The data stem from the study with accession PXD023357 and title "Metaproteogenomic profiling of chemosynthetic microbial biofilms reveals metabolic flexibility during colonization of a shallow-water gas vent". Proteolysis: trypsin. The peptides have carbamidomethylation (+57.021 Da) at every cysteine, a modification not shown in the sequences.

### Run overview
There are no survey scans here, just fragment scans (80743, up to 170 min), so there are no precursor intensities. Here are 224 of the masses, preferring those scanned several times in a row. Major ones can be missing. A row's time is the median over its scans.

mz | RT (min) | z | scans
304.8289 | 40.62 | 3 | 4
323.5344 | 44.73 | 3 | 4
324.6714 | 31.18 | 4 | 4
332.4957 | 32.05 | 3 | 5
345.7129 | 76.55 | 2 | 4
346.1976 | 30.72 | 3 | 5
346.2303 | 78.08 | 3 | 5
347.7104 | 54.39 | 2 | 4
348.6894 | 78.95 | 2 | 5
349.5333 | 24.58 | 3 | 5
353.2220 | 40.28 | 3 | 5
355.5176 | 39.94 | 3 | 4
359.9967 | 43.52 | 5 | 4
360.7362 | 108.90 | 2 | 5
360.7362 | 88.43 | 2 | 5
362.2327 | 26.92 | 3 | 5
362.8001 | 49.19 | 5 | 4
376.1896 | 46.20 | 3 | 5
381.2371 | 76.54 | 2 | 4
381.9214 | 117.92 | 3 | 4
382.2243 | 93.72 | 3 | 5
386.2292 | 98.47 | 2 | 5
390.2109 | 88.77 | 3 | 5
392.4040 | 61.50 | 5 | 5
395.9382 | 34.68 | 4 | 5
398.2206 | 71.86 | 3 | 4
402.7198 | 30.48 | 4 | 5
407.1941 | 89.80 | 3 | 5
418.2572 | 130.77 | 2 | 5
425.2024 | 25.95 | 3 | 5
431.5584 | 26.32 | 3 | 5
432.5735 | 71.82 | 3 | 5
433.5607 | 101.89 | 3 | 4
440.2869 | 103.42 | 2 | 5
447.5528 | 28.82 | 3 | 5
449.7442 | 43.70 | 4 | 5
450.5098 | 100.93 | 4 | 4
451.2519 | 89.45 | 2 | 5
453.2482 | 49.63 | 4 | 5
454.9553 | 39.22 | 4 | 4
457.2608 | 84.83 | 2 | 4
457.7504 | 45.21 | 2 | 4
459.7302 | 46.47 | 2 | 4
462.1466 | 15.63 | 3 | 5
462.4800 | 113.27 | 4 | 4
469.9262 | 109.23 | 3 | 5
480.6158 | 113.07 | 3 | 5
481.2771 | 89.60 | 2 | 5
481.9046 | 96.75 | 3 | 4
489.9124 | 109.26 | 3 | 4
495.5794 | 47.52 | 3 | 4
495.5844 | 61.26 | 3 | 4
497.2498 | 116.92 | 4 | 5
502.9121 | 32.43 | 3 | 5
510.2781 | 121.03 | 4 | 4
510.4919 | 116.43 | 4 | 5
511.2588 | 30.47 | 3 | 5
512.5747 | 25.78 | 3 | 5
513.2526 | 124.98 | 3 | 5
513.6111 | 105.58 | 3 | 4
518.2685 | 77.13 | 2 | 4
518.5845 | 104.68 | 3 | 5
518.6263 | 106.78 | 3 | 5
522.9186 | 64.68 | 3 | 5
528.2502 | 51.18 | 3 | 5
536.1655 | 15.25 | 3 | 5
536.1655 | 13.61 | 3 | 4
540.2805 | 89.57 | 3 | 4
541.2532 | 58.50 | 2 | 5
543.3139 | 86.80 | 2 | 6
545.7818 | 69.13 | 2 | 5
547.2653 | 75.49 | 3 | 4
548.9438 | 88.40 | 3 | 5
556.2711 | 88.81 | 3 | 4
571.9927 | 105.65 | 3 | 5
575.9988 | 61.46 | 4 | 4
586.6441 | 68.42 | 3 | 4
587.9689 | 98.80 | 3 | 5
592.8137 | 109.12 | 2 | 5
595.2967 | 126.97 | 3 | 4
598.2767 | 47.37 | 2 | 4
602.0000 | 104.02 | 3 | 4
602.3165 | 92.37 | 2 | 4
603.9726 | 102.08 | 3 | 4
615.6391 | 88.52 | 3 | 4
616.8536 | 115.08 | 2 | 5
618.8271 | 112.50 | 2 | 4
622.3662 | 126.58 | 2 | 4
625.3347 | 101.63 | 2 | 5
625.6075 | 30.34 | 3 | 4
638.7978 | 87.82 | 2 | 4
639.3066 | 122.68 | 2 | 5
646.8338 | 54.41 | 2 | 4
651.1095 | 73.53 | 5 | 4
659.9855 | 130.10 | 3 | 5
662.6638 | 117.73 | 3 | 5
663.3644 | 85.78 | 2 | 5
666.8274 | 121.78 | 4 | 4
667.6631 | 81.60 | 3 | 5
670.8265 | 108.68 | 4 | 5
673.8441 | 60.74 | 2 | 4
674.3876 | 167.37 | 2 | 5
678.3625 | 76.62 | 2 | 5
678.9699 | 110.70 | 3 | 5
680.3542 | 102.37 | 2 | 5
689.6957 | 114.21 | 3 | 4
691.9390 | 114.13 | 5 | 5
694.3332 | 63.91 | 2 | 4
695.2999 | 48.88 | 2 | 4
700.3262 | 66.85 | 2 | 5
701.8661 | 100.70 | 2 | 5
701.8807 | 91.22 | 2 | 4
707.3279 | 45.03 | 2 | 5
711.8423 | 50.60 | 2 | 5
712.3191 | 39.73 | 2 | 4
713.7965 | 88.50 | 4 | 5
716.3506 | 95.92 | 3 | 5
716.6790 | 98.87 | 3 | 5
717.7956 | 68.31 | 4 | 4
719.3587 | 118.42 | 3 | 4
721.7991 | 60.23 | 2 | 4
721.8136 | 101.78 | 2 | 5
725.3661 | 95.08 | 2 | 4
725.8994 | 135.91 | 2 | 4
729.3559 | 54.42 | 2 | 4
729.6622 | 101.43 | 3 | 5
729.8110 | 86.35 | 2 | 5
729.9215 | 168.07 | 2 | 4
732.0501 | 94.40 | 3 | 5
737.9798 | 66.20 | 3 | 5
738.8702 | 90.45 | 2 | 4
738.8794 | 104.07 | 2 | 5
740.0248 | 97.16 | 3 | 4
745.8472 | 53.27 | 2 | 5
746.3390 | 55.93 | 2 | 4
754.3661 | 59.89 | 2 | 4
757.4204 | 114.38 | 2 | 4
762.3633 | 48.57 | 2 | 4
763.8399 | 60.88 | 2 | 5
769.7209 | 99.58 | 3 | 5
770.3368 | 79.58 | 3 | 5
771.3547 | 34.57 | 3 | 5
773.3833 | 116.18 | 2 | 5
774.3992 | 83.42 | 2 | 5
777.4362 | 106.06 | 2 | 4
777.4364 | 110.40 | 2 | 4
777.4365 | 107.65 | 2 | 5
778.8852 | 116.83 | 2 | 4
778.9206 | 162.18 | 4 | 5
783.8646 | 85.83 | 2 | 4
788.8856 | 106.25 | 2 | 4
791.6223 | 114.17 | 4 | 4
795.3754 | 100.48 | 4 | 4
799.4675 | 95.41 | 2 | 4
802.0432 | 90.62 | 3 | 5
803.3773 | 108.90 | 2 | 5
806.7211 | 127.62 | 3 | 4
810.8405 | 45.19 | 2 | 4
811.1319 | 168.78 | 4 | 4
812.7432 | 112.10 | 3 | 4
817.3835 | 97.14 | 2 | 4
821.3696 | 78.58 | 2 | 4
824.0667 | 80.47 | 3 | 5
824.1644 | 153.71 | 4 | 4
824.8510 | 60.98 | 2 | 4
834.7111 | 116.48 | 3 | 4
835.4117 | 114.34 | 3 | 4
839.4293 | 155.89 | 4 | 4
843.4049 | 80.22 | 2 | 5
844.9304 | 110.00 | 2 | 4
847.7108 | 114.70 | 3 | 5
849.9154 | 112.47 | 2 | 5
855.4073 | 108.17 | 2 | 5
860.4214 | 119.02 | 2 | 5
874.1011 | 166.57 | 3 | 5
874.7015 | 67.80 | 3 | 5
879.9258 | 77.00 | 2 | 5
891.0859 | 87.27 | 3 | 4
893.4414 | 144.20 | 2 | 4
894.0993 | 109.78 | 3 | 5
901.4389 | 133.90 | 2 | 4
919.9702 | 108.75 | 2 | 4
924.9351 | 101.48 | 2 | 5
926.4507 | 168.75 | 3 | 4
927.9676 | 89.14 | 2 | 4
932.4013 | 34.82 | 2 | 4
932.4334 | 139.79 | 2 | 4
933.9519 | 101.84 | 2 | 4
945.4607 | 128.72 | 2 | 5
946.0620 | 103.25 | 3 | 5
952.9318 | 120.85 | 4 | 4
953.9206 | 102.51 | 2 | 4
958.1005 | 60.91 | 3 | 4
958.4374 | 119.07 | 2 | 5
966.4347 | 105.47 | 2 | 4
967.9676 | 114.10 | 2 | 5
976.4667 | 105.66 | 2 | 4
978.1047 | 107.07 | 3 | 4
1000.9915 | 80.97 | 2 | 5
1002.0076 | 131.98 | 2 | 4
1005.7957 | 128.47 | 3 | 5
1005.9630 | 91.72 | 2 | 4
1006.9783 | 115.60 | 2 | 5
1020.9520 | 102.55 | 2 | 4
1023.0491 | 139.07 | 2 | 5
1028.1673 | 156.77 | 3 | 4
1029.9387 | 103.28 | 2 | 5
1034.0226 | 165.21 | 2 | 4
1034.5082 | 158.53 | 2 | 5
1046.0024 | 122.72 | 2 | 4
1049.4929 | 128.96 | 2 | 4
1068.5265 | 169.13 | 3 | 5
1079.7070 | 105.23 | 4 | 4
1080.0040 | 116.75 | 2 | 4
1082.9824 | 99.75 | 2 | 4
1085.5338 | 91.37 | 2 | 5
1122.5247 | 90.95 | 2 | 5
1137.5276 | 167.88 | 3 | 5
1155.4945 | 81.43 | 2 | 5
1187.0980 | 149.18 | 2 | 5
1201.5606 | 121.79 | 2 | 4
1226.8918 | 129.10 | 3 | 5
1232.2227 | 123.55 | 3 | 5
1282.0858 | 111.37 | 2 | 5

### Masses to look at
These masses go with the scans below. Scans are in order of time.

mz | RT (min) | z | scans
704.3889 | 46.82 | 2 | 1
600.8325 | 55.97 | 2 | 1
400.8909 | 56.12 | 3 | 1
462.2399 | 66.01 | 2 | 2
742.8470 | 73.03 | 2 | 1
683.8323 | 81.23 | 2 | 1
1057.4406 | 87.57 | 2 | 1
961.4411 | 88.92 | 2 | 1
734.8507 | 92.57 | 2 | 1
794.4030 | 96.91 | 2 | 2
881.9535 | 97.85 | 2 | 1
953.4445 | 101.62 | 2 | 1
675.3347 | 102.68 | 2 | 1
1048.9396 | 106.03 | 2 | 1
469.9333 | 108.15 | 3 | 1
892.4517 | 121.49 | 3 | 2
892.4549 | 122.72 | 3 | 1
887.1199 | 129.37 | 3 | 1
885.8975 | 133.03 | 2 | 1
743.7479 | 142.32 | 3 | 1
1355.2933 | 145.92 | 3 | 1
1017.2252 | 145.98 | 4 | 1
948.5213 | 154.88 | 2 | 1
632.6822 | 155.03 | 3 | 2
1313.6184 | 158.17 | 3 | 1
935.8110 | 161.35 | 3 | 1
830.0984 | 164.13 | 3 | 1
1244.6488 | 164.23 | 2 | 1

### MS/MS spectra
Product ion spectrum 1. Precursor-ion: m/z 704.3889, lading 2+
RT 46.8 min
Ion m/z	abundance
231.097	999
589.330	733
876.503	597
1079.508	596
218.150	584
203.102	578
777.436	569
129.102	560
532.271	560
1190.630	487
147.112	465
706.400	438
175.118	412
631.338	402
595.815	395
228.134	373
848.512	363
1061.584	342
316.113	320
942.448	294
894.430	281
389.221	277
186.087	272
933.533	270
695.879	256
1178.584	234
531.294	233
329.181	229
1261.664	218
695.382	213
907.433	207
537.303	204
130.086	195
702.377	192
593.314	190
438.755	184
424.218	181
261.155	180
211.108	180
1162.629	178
Peak labels: y1 +K (147.112), y2 +A (218.150), y5 +GQE (532.271), y6 +V (631.338), y7 +A (702.377), b5 (593.314), b6 +L (706.400), b7 +A (777.436), b7++ (389.221), b8 +V (876.503), b8++ (438.755), b9 +G (933.533), b10 +Q (1061.584), b10++ (531.294), b11 +E (1190.630), b11++ (595.815), b12 +A (1261.664), y1-H2O (129.102), y1-NH3 (130.086), y3-H2O (329.181), a8 (848.512), a11 (1162.629), prec-H2O++ (695.382), prec-NH3++ (695.879), internal GQ (186.087), internal AVG (228.134)
Peptide: GREHILAVGQEAK, 98%

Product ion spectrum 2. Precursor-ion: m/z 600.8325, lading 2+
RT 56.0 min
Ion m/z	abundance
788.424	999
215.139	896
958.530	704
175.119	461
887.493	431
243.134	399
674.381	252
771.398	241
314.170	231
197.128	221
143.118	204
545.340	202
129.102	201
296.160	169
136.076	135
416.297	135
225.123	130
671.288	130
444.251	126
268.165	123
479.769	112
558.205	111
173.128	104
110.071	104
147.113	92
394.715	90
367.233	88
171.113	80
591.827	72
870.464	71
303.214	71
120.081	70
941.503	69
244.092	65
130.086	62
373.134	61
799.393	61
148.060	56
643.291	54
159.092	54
Peak labels: y1 +R (175.119), y2 +K (303.214), y3 +L (416.297), y4 +E (545.340), y5 +E (674.381), y6 +N (788.424), y6++ (394.715), y7 +V (887.493), y7++ (444.251), y8 +A (958.530), y8++ (479.769), b2 +EL (243.134), b3 +A (314.170), y6-NH3 (771.398), y7-NH3 (870.464), y8-NH3 (941.503), b2-H2O (225.123), b3-H2O (296.160), a2 (215.139), prec-H2O++ (591.827), internal AV-CO (143.118), internal AV (171.113), internal NE (244.092), internal NEE (373.134)
Peptide: ELAVNEELKR, 99%

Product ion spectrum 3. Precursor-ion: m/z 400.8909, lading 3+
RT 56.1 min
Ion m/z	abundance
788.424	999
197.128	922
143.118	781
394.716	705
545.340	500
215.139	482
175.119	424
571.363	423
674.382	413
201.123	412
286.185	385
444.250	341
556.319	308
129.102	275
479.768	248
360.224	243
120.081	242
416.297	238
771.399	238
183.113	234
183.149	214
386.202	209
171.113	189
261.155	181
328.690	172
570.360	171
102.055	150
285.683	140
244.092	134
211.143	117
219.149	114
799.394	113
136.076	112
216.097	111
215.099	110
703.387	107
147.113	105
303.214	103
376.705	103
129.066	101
The same neutral mass as scan 2, at another charge and at about the same time. The peaks in common include scan 2's y2, y3, y4, y5, y6, y6++, y7++ and y8++.
Peak labels: y1 +R (175.119), y2 +K (303.214), y3 +L (416.297), y4 +E (545.340), y5 +E (674.382), y6 +N (788.424), y6++ (394.716), y7++ +V (444.250), y8++ +A (479.768), y2-NH3 (286.185), y5-H2O++ (328.690), y6-NH3 (771.399), y6-NH3++ (386.202), a1 (102.055), a2 (215.139), internal AV-CO (143.118), internal AV (171.113), internal NE-CO (216.097), internal NE (244.092)
Peptide: ELAVNEELKR, 99%

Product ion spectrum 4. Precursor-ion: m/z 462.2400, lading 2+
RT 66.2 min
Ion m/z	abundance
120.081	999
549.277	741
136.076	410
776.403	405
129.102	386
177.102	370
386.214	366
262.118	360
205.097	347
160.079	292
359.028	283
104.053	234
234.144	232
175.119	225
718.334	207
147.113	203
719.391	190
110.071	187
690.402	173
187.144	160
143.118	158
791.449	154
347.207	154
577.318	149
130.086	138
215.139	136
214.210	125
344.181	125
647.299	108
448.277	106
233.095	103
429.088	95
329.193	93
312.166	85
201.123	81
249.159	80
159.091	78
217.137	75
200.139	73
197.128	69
Peak labels: y1 +R (175.119), y3 +PG (329.193), y4 +G (386.214), y5 +Y (549.277), y8 +GGI (776.403), b2 +FG (205.097), b3 +G (262.118), y3-NH3 (312.166), a2 (177.102), immonium F (120.081), immonium Y (136.076)
Peptide: FGGIYGPGR, 98%

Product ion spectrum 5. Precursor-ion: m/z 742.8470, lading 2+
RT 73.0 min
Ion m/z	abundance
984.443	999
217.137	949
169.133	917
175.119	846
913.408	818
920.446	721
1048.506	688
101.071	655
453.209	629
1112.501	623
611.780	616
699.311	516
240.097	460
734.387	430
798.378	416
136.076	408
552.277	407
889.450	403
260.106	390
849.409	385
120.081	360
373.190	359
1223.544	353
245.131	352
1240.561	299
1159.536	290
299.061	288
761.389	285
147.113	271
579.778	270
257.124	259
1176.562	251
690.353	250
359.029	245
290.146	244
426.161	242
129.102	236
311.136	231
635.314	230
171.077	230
Peak labels: y1 +R (175.119), y2 +D (290.146), y3 +Y (453.209), y4 +V (552.277), y5 +M[Oxidation] (699.311), y6 +V (798.378), y7 +D (913.408), y8 +A (984.443), y9 +Q (1112.501), y10 +Q (1240.561), b2 +LM (245.131), b3 +Q (373.190), y5-CH4SO (635.314), y6-CH4SO (734.387), y7-CH4SO (849.409), y8-CH4SO (920.446), y9-CH4SO (1048.506), y10-CH4SO (1176.562), y10-NH3 (1223.544), y10-H2O++ (611.780), a2 (217.137), internal QQ (257.124), internal MQ (260.106), immonium Q (101.071), immonium Y (136.076)
Peptide: LMQQADVM[Oxidation]VYDR, 99%

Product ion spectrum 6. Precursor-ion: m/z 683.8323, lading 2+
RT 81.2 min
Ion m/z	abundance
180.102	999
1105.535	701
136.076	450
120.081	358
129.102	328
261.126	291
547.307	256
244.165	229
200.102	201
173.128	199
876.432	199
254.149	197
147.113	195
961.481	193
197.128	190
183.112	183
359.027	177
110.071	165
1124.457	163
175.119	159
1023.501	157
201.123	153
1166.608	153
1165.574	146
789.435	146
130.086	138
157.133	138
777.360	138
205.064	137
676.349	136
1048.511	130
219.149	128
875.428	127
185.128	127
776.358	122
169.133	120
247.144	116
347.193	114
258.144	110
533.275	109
Peak labels: y1 +K (147.113), y3 +AE (347.193), y5 +SL (547.307), y6 +E (676.349), y7 +L (789.435), y9 +GD (961.481), y10 +S (1048.511), y11 +G (1105.535), b2 +LM[Oxidation] (261.126), y1-H2O (129.102), y1-NH3 (130.086), y2-H2O (258.144), b2-CH4SO (197.128), b3-CH4SO (254.149)
Peptide: LM[Oxidation]GSGDLESLAEK picked at isotope +1, 99%

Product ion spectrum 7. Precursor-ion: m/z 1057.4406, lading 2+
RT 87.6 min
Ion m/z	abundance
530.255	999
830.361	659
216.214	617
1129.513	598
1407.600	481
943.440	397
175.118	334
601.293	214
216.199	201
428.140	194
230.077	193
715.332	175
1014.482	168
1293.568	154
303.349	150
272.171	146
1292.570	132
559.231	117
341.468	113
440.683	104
Peak labels: y1 +R (175.118), y4 +PEE (530.255), y5 +A (601.293), y6 +N (715.332), y7 +D (830.361), y8 +I (943.440), y9 +A (1014.482), y10 +D (1129.513), y11 +Y (1292.570), y12 +D (1407.600), b2 +ND (230.077), b5 +SEL (559.231), b4-H2O (428.140), y11 isotope (1293.568)
Peptide: NDSELM[Oxidation]DYDAIDNAPEER picked at isotope +1, 99%

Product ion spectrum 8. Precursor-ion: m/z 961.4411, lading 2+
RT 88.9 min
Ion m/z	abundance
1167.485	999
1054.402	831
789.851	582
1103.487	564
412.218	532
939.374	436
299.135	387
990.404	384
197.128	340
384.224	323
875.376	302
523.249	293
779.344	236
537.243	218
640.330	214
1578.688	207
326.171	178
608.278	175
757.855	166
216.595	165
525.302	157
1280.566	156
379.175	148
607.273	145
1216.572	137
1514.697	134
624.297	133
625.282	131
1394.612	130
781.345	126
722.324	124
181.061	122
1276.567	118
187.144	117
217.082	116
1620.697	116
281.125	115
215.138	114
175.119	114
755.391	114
Peak labels: y1 +R (175.119), y3 +GM[Oxidation] (379.175), y5 +GT (537.243), y6 +A (608.278), y7 +N (722.324), y8 +G (779.344), y9 +C (939.374), y10 +D (1054.402), y11 +L (1167.485), y12 +I (1280.566), y13 +N (1394.612), y15 +PS (1578.688), y15++ (789.851), b2 +LT (215.138), b7 (755.391), y9-CH4SO (875.376), y10-CH4SO (990.404), y11-CH4SO (1103.487), y12-CH4SO (1216.572), y15-CH4SO (1514.697), y15-CH4SO++ (757.855), y15-NH3++ (781.345), b2-H2O (197.128), b3-H2O (326.171), b6-H2O (624.297), b6-NH3 (625.282), a2 (187.144), internal PSN-H2O (281.125), internal PSN (299.135), internal PSNI (412.218), internal PSNIL (525.302), internal PSNILD (640.330)
Peptide: LTEPSNILDCGNAGTGM[Oxidation]R, 99%

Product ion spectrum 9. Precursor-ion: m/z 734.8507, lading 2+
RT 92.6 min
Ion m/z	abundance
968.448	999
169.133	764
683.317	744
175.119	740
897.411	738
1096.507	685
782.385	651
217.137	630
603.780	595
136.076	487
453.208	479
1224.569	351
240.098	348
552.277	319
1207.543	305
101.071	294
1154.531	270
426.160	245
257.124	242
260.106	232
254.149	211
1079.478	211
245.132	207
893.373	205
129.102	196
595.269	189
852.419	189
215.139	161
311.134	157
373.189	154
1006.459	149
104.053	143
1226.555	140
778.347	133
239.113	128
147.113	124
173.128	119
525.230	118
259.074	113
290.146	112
Against scan 5, the neutral mass is about 15.99 Da lighter. The peaks in common include that scan's b2, b3, y1, y2, y3 and y4. Moved by the same mass: scan 5's y5 to 683.317, y6 to 782.385, y7 to 897.411, y8 to 968.448, y9 to 1096.507.
Peak labels: y1 +R (175.119), y2 +D (290.146), y3 +Y (453.208), y4 +V (552.277), y5 +M (683.317), y6 +V (782.385), y7 +D (897.411), y8 +A (968.448), y9 +Q (1096.507), y10 +Q (1224.569), b2 +LM (245.132), b3 +Q (373.189), y9-NH3 (1079.478), y10-NH3 (1207.543), y10-H2O++ (603.780), a2 (217.137), internal QQ (257.124), internal MQ (260.106), immonium Q (101.071), immonium M (104.053), immonium Y (136.076)
Peptide: LMQQADVMVYDR, 99%

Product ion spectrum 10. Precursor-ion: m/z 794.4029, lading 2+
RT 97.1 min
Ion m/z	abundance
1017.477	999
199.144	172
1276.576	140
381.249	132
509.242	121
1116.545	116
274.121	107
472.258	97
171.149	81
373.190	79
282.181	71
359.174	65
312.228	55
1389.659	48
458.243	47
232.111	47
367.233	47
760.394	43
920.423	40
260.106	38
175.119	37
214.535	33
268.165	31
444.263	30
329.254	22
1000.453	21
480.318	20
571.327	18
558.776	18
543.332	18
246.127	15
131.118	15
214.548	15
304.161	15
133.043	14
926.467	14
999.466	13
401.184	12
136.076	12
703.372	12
Peak labels: y1 +R (175.119), y2 +E (304.161), y6 (703.372), y7 +G (760.394), y8 +C (920.423), y9 +P (1017.477), y9++ (509.242), y10 +V (1116.545), y10++ (558.776), y11 +C (1276.576), y12 +I (1389.659), b2 +VV (199.144), b3 +I (312.228), b4 +C (472.258), b5 +V (571.327), y9-H2O (999.466), y9-NH3 (1000.453), a2 (171.149), a4 (444.263), a5 (543.332), internal CV-CO (232.111), internal IC-CO (246.127), internal CV (260.106), internal IC (274.121), internal VIC (373.190), immonium C(cam) (133.043)
Peptide: VVICVPCGATQVER, 99%

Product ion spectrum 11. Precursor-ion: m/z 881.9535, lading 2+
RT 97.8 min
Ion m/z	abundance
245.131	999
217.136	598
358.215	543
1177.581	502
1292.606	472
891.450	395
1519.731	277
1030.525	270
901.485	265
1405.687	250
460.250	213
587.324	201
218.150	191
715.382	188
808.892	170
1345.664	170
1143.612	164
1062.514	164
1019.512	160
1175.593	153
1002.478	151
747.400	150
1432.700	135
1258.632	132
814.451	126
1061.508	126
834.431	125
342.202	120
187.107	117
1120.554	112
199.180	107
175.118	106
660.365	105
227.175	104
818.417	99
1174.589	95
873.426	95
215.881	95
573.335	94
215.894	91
Peak labels: y2 +AK (218.150), y4 +NQ (460.250), y5 +I (573.335), y6 +S (660.365), y7 +S (747.400), y8 +S (834.431), y9 +G (891.450), y10 +Q (1019.512), y11 +T (1120.554), y12 +G (1177.581), y13 +D (1292.606), y14 +L (1405.687), b2 +ML (245.131), b3 +I (358.215), y10-NH3 (1002.478), a2 (217.136), internal LI-CO (199.180), internal LI (227.175), internal ILD (342.202)
Peptide: MLILDGTQGSSSINQAK, 99%

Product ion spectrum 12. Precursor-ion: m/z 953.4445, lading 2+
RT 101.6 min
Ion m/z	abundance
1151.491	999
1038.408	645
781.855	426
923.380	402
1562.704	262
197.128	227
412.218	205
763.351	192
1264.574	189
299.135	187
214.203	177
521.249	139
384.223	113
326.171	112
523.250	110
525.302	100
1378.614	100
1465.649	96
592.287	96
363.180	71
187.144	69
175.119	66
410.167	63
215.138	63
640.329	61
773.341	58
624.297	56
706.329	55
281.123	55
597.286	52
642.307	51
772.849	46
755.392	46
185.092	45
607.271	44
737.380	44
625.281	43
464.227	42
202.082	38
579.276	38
Compared with scan 8, the neutral mass is about 15.99 Da lighter. Recurring here: that scan's b2, b7 and y1. Shifted by that mass: scan 8's y3 to 363.180, y5 to 521.249, y6 to 592.287, y7 to 706.329, y8 to 763.351.
Peak labels: y1 +R (175.119), y3 +GM (363.180), y4 +T (464.227), y5 +G (521.249), y6 +A (592.287), y7 +N (706.329), y8 +G (763.351), y9 +C (923.380), y10 +D (1038.408), y11 +L (1151.491), y12 +I (1264.574), y13 +N (1378.614), y14 +S (1465.649), y15 +P (1562.704), y15++ (781.855), b2 +LT (215.138), b6 (642.307), b7 +I (755.392), y15-H2O++ (772.849), y15-NH3++ (773.341), b2-H2O (197.128), b3-H2O (326.171), b6-H2O (624.297), b6-NH3 (625.281), b7-H2O (737.380), a2 (187.144), internal PS (185.092), internal SN (202.082), internal PSN-H2O (281.123), internal PSN (299.135), internal PSNI (412.218), internal PSNIL (525.302), internal PSNILD (640.329)
Peptide: LTEPSNILDCGNAGTGMR, 99%

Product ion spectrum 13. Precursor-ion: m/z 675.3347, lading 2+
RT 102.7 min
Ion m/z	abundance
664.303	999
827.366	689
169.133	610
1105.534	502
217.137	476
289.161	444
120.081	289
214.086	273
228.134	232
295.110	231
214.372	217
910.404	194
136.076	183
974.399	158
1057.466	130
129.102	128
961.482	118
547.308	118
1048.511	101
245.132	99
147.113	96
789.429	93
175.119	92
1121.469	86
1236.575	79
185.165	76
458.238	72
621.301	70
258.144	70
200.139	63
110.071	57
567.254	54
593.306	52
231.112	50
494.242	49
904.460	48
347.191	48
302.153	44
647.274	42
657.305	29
Peak labels: y1 +K (147.113), y3 +AE (347.191), y5 +SL (547.308), y7 +LE (789.429), y8 +D (904.460), y9 +G (961.482), y10 +S (1048.511), y11 +G (1105.534), y12 +M (1236.575), b2 +LM (245.132), b3 +G (302.153), y1-H2O (129.102), y2-H2O (258.144), a2 (217.137)
Peptide: LMGSGDLESLAEK, 99%
Probable second peptide in the scan: GGIFM[Oxidation]YPYDNR [z=2] - y1 (175.119), b3 (228.134), y2 (289.161), y4 (567.254), y5 (664.303), y6 (827.366), y7 (974.399), y8 (1121.469)

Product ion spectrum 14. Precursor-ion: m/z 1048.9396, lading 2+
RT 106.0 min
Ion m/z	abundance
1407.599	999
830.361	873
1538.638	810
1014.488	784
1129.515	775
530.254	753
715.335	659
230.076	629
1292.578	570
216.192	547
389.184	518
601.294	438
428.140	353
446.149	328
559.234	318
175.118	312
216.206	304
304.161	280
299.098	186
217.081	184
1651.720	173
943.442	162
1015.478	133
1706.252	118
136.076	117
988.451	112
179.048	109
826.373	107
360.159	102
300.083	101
Peak labels: y1 +R (175.118), y2 +E (304.161), y4 +PE (530.254), y5 +A (601.294), y6 +N (715.335), y7 +D (830.361), y8 +I (943.442), y9 +A (1014.488), y10 +D (1129.515), y11 +Y (1292.578), y12 +D (1407.599), y13 +M (1538.638), y14 +L (1651.720), y14++ (826.373), b2 +ND (230.076), b4 +SE (446.149), b5 +L (559.234), b3-H2O (299.098), b3-NH3 (300.083), b4-H2O (428.140), internal SE (217.081), internal LMD (360.159), immonium Y (136.076)
Peptide: NDSELMDYDAIDNAPEER, 99%

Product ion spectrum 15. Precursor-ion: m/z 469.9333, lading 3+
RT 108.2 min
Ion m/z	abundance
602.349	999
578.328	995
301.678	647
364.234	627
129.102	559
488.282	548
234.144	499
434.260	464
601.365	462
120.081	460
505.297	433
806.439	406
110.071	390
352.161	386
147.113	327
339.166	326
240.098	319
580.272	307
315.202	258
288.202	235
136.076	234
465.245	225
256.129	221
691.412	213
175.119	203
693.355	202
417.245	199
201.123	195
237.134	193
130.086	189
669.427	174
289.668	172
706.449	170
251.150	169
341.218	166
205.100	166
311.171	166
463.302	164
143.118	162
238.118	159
Peak labels: y1 +K (147.113), y2 +S (234.144), y4 +SI (434.260), y5 +A (505.297), y6 +P (602.349), y6++ (301.678), b3 +IIH (364.234), b4 +V (463.302), b5 +D (578.328), b5++ (289.668), b6 +I (691.412), b7 +D (806.439), y1-H2O (129.102), y1-NH3 (130.086), internal SI (201.123), internal HV (237.134), internal PAS-H2O (238.118), internal IH (251.150), internal PAS (256.129), internal HVD (352.161), internal IHVD (465.245), immonium H (110.071)
Peptide: IIHVDIDPASISK, 99%

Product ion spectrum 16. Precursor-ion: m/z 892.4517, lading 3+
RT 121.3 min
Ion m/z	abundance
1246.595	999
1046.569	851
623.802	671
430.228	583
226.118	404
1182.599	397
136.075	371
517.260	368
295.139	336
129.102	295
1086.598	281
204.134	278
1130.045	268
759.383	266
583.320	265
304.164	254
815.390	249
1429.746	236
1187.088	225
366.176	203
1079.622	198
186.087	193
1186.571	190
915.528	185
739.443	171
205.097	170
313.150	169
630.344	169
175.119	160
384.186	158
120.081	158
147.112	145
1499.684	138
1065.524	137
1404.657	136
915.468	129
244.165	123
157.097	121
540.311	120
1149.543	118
Peak labels: y1 +K (147.112), y2 +G (204.134), y4 +PE (430.228), y5 +S (517.260), y6 +L (630.344), y7 +E (759.383), y9 +GV (915.468), y11 +SM[Oxidation] (1149.543), y12 +P (1246.595), y12++ (623.802), y14 +SA (1404.657), y16++ +PQ (815.390), b9 (915.528), b10 +M (1046.569), b14 (1429.746), y1-H2O (129.102), y12-CH4SO (1182.599), internal VG (157.097), internal PQ (226.118), internal PQS-H2O (295.139), internal PQS (313.150), internal PQSA (384.186), immonium Y (136.075)
Peptide: KITVGPVGYMPQSAPSM[Oxidation]GVELSPEGK, 90%

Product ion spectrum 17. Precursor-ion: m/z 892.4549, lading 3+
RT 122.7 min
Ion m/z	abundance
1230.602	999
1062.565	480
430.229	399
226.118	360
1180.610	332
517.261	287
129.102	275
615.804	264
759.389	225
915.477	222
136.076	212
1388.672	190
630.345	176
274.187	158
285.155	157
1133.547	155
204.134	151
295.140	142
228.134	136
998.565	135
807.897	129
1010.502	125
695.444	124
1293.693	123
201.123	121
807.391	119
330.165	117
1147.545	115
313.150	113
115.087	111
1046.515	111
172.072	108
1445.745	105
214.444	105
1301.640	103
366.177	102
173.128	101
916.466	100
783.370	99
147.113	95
The same precursor as scan 16. A modification may sit on another residue here, which would move the fragments between the two sites. Shared peaks include that scan's y1, y2, y4, y5, y6, y7 and y9.
Peak labels: y1 +K (147.113), y2 +G (204.134), y4 +PE (430.229), y5 +S (517.261), y6 +L (630.345), y7 +E (759.389), y9 +GV (915.477), y10 +M (1046.515), y11 +S (1133.547), y12 +P (1230.602), y12++ (615.804), y13 +A (1301.640), y14 +S (1388.672), y16++ +PQ (807.391), b7 (695.444), b10 +GYM[Oxidation] (1062.565), b14 (1445.745), y1-H2O (129.102), b10-CH4SO (998.565), internal TV-CO (173.128), internal TV (201.123), internal PQ (226.118), internal PQS-H2O (295.140), internal PQS (313.150), internal ELS (330.165), immonium Y (136.076), y16++ isotope (807.897)
Peptide: KITVGPVGYM[Oxidation]PQSAPSMGVELSPEGK, 99%

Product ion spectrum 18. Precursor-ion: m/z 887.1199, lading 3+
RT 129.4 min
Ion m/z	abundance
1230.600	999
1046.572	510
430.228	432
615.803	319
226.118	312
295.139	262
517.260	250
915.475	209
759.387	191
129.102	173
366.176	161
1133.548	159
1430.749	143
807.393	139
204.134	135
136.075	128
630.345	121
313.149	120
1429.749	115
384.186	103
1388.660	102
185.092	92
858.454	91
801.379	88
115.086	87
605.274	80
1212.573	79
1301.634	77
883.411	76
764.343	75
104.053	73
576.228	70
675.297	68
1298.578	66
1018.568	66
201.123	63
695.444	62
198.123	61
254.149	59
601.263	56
Compared with scan 16, the neutral mass is about 16.00 Da lighter. Shared peaks include that scan's b10, b14, y2, y4, y5, y6, y7 and y9. Shifted by that mass, divided by the ion's charge: that scan's y11 to 1133.548, y12 to 1230.600, y12++ to 615.803, y14 to 1388.660, y16++ to 807.393.
Peak labels: y2 +GK (204.134), y4 +PE (430.228), y5 +S (517.260), y6 +L (630.345), y7 +E (759.387), y8 +V (858.454), y9 +G (915.475), y11 +SM (1133.548), y12 +P (1230.600), y12++ (615.803), y13 +A (1301.634), y14 +S (1388.660), y16++ +PQ (807.393), b7 (695.444), b10 +GYM (1046.572), b14 (1429.749), y1-H2O (129.102), a10 (1018.568), internal PS (185.092), internal PQ-CO (198.123), internal TV (201.123), internal PQ (226.118), internal VGP (254.149), internal PQS-H2O (295.139), internal PQS (313.149), internal PQSA (384.186), internal PSMGVE (601.263), immonium M (104.053), immonium Y (136.075), b14 isotope (1430.749)
Peptide: KITVGPVGYMPQSAPSMGVELSPEGK, 99%

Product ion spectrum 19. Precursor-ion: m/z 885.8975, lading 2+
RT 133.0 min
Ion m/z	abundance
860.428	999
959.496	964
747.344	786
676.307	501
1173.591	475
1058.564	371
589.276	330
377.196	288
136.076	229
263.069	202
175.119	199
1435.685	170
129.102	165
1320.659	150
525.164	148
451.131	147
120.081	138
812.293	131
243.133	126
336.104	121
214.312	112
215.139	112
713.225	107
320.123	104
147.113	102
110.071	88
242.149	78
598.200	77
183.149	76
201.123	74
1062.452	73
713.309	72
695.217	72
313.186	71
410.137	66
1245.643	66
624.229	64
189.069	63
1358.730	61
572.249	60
Peak labels: y1 +R (175.119), y3 +AM (377.196), y5 +PD (589.276), y6 +S (676.307), y7 +A (747.344), y8 +I (860.428), y9 +V (959.496), y10 +V (1058.564), y11 +D (1173.591), y12 +F (1320.659), y13 +D (1435.685), b2 +GM (189.069), b3 +M[Oxidation] (336.104), b4 +D (451.131), b5 +F (598.200), b6 +D (713.225), b7 +V (812.293), y5-NH3 (572.249), b6-H2O (695.217), internal M[Oxidation]D (263.069), internal M[Oxidation]DF (410.137), internal M[Oxidation]DFD (525.164), immonium F (120.081)
Peptide: GMM[Oxidation]DFDVVIASPDAMR, 95%

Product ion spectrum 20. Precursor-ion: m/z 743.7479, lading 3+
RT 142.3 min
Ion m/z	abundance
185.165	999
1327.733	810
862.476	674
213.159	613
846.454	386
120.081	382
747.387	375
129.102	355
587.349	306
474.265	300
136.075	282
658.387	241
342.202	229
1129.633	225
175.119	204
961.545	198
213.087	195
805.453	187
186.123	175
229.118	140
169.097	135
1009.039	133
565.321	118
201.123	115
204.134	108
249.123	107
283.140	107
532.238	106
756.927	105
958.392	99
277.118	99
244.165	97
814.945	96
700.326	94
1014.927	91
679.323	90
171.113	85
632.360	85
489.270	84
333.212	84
Peak labels: y1 +R (175.119), y4 +GIE (474.265), y5 +L (587.349), y6 +A (658.387), y7 +F (805.453), y8 +G (862.476), y9 +V (961.545), y11 +PA (1129.633), y11++ (565.321), y13 +PT (1327.733), y15++ +GK (756.927), y19++ (1009.039), b2 +LV (213.159), b3 +E (342.202), b4 +F (489.270), a2 (185.165), internal PA (169.097), internal AV (171.113), internal GK (186.123), internal VE-CO (201.123), internal VE (229.118), internal EF-CO (249.123), internal EF (277.118), immonium F (120.081)
Peptide: LVEFLDGKPTPAVGFALGIER, 75%; alternatively LVEFLDGKPTPAVGFAIGIER, 25%

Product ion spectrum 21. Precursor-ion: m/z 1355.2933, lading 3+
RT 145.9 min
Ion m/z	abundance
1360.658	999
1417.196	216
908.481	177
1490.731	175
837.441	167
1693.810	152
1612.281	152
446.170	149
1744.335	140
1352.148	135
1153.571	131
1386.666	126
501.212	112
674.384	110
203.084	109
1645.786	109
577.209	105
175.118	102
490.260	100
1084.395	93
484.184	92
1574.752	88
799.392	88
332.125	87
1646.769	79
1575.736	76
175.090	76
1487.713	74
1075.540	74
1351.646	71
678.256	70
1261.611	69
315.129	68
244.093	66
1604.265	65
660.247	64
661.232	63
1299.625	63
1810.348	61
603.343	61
Peak labels: y1 +R (175.118), y4 +SVE (490.260), y5 +L (603.343), y6 +A (674.384), y7 +Y (837.441), y8 +A (908.481), y11 +NNY (1299.625), y12 +S (1386.666), y13 +T (1487.713), y14 +S (1574.752), y15 +A (1645.786), y20++ (1153.571), y22++ +TD (1261.611), y24++ +PT (1360.658), y25++ +L (1417.196), y26++ +F (1490.731), y28++ +NE (1612.281), y29++ +Y (1693.810), y30++ +T (1744.335), b2 +MA (203.084), b3 +E (332.125), b4 +N (446.170), b5 +M (577.209), b6 +T (678.256), b9 +YNE (1084.395), y24-H2O++ (1351.646), y24-NH3++ (1352.148), b6-H2O (660.247), b6-NH3 (661.232), a2 (175.090), internal EN (244.093), internal AEN (315.129)
Peptide: MAENMTYNEFLPTTDRLDYIASTSNNYAYALSVER, 99%

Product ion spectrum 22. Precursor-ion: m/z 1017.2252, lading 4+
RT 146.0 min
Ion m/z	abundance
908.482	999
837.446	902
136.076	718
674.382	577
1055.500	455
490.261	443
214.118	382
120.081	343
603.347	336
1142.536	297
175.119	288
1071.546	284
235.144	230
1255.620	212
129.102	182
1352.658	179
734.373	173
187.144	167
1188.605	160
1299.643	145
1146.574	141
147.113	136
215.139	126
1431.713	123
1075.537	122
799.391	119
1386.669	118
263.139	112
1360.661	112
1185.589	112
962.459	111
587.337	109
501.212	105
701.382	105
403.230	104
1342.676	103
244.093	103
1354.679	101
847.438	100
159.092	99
Peak labels: y1 +R (175.119), y3 +VE (403.230), y4 +S (490.261), y5 +L (603.347), y6 +A (674.382), y7 +Y (837.446), y8 +A (908.482), y9 +Y (1071.546), y10 +N (1185.589), y11 +N (1299.643), y12 +S (1386.669), y24++ (1360.661), internal EN (244.093), immonium F (120.081), immonium Y (136.076)
Peptide: MAENMTYNEFLPTTDRLDYIASTSNNYAYALSVER picked at isotope +2, 90%

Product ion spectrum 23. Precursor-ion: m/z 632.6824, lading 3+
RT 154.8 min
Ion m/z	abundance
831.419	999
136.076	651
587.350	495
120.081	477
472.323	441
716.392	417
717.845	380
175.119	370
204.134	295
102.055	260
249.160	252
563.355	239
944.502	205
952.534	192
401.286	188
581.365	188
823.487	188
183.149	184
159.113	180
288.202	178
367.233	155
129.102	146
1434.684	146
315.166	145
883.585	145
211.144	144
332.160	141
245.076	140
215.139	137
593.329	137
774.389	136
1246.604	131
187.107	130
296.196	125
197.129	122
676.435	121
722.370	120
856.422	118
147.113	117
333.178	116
Peak labels: y2 +VR[Methyl] (288.202), y3 +L (401.286), y4 +A (472.323), y5 +D (587.350), y6 +E (716.392), y7 +D (831.419), y8 +L (944.502), b2 +LP (211.144), b6 (581.365), b8 +LE (823.487), b9 +E (952.534), b6-H2O (563.355), b7-H2O (676.435), a2 (183.149), internal PV (197.129), internal TL (215.139), internal DE (245.076), internal PVV (296.196), internal PVVA (367.233), immonium E (102.055)
Peptide: LPVVATLEELDEDALVR[Methyl], 35%

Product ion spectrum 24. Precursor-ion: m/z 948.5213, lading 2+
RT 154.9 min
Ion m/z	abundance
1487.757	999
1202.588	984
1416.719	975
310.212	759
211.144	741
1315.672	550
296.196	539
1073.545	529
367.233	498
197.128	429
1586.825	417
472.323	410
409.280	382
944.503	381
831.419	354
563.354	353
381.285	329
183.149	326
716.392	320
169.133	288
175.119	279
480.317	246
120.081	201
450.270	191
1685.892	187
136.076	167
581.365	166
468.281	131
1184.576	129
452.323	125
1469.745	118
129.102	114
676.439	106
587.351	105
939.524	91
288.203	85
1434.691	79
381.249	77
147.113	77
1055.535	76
Peak labels: y1 +R (175.119), y5 (587.351), y6 +E (716.392), y7 +D (831.419), y8 +L (944.503), y9 +E (1073.545), y10 +E (1202.588), y11 +L (1315.672), y12 +T (1416.719), y13 +A (1487.757), y14 +V (1586.825), y15 +V (1685.892), b2 +LP (211.144), b3 +V (310.212), b4 +V (409.280), b5 +A (480.317), b6 +T (581.365), y9-H2O (1055.535), y10-H2O (1184.576), y13-H2O (1469.745), b6-H2O (563.354), b7-H2O (676.439), a2 (183.149), a4 (381.285), a5 (452.323), internal PV-CO (169.133), internal PV (197.128), internal PVV (296.196), internal PVVA (367.233), internal PVVAT (468.281)
Peptide: LPVVATLEELDED[Methyl]ALVR, 55%; alternatively LPVVATLEELDEDALVR[Methyl], 15%

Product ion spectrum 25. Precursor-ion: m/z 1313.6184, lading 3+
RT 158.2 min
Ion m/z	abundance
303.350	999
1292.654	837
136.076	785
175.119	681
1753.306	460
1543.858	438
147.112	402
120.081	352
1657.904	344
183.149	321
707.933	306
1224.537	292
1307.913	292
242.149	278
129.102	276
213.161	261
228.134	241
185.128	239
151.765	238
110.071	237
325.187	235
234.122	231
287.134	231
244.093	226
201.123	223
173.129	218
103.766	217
Peak labels: none made
Peptide: no reliable match

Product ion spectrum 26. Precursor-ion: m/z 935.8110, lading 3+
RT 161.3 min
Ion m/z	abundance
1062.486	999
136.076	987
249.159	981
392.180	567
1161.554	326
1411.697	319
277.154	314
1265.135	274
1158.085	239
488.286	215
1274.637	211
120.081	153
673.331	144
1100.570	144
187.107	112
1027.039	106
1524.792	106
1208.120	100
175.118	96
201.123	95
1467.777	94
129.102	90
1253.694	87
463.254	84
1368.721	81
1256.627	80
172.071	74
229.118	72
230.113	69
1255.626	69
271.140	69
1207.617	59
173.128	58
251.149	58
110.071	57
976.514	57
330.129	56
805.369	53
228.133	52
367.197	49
Peak labels: y1 +R (175.118), y5 (673.331), y8 +PYE (1062.486), y9 +V (1161.554), y10 +L (1274.637), y11 +H (1411.697), y12 +L (1524.792), y16++ (976.514), y17++ +T (1027.039), y18++ +F (1100.570), y19++ +D (1158.085), y20++ +V (1207.617), y21++ +D (1265.135), b2 +YL (277.154), b3 +D (392.180), y10-H2O (1256.627), a2 (249.159), internal LS-CO (173.128), internal LS (201.123), internal NL (228.133), internal LD (229.118), internal LH (251.149), internal DVD (330.129), immonium H (110.071), immonium F (120.081), immonium Y (136.076), y20++ isotope (1208.120)
Peptide: YLDVDFTNLSLLHLVPYESFYTR, 99%

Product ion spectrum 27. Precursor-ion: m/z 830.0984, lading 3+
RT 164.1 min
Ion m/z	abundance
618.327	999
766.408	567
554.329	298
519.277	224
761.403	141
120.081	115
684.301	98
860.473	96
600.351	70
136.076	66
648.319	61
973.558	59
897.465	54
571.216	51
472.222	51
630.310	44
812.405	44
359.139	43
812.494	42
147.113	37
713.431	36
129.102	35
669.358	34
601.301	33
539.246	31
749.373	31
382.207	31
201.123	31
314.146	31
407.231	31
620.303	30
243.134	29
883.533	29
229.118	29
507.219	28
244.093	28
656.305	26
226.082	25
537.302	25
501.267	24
Peak labels: y1 +K (147.113), y5 (519.277), y6 +E (648.319), y7 +L (761.403), y8 +V (860.473), y9 +I (973.558), b3 +QNA (314.146), b6 +IEL (669.358), b8 +LD (897.465), y1-H2O (129.102), y5-H2O (501.267), y6-H2O (630.310), b2-NH3 (226.082), b5-NH3 (539.246), immonium F (120.081)
Peptide: QNAIELLDLFDNEIVLEPSSTK, 90%

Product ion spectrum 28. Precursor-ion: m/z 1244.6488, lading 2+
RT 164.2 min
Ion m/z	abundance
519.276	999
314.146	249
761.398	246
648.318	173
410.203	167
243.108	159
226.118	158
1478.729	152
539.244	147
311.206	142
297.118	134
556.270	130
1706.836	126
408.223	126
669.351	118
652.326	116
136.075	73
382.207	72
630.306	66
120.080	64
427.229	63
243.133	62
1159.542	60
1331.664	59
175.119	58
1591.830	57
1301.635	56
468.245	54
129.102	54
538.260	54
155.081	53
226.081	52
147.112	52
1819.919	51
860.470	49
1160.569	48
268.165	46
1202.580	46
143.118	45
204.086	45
Same neutral mass as scan 27, at another charge and at about the same time. Shared peaks include scan 27's b3, b6, y1, y5, y6, y7 and y8.
Peak labels: y1 +K (147.112), y5 (519.276), y6 +E (648.318), y7 +L (761.398), y8 +V (860.470), y12 (1331.664), y13 +F (1478.729), y14 +L (1591.830), y15 +D (1706.836), y16 +L (1819.919), b2 +QN (243.108), b3 +A (314.146), b4 +I (427.229), b5 +E (556.270), b6 +L (669.351), y1-H2O (129.102), y6-H2O (630.306), b2-NH3 (226.081), b3-NH3 (297.118), b4-NH3 (410.203), b5-H2O (538.260), b5-NH3 (539.244), b6-NH3 (652.326), internal IE (243.133), immonium F (120.080)
Peptide: QNAIELLDLFDNEIVLEPSSTK, 99%

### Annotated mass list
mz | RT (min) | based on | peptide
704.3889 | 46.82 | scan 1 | GREHILAVGQEAK
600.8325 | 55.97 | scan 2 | ELAVNEELKR
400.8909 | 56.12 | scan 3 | ELAVNEELKR
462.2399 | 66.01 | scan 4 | FGGIYGPGR
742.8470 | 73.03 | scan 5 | LMQQADVM[Oxidation]VYDR
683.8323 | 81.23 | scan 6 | LM[Oxidation]GSGDLESLAEK picked at isotope +1
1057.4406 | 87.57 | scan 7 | NDSELM[Oxidation]DYDAIDNAPEER picked at isotope +1
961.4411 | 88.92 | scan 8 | LTEPSNILDCGNAGTGM[Oxidation]R
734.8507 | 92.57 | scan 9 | LMQQADVMVYDR
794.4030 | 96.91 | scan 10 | VVICVPCGATQVER
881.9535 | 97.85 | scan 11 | MLILDGTQGSSSINQAK
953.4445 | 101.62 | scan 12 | LTEPSNILDCGNAGTGMR
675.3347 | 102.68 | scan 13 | LMGSGDLESLAEK
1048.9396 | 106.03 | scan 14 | NDSELMDYDAIDNAPEER
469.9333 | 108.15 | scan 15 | IIHVDIDPASISK
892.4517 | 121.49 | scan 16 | KITVGPVGYMPQSAPSM[Oxidation]GVELSPEGK
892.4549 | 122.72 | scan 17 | KITVGPVGYM[Oxidation]PQSAPSMGVELSPEGK
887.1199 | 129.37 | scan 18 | KITVGPVGYMPQSAPSMGVELSPEGK
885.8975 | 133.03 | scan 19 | GMM[Oxidation]DFDVVIASPDAMR
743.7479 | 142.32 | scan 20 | LVEFLDGKPTPAVGFALGIER (I or L uncertain)
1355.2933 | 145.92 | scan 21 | MAENMTYNEFLPTTDRLDYIASTSNNYAYALSVER
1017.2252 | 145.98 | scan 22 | MAENMTYNEFLPTTDRLDYIASTSNNYAYALSVER picked at isotope +2
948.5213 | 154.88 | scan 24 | LPVVATLEELDED[Methyl]ALVR (uncertain)
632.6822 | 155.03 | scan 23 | LPVVATLEELDEDALVR[Methyl] (only a guess)
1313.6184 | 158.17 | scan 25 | no label
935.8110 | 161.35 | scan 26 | YLDVDFTNLSLLHLVPYESFYTR
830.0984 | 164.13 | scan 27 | QNAIELLDLFDNEIVLEPSSTK
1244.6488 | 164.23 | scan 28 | QNAIELLDLFDNEIVLEPSSTK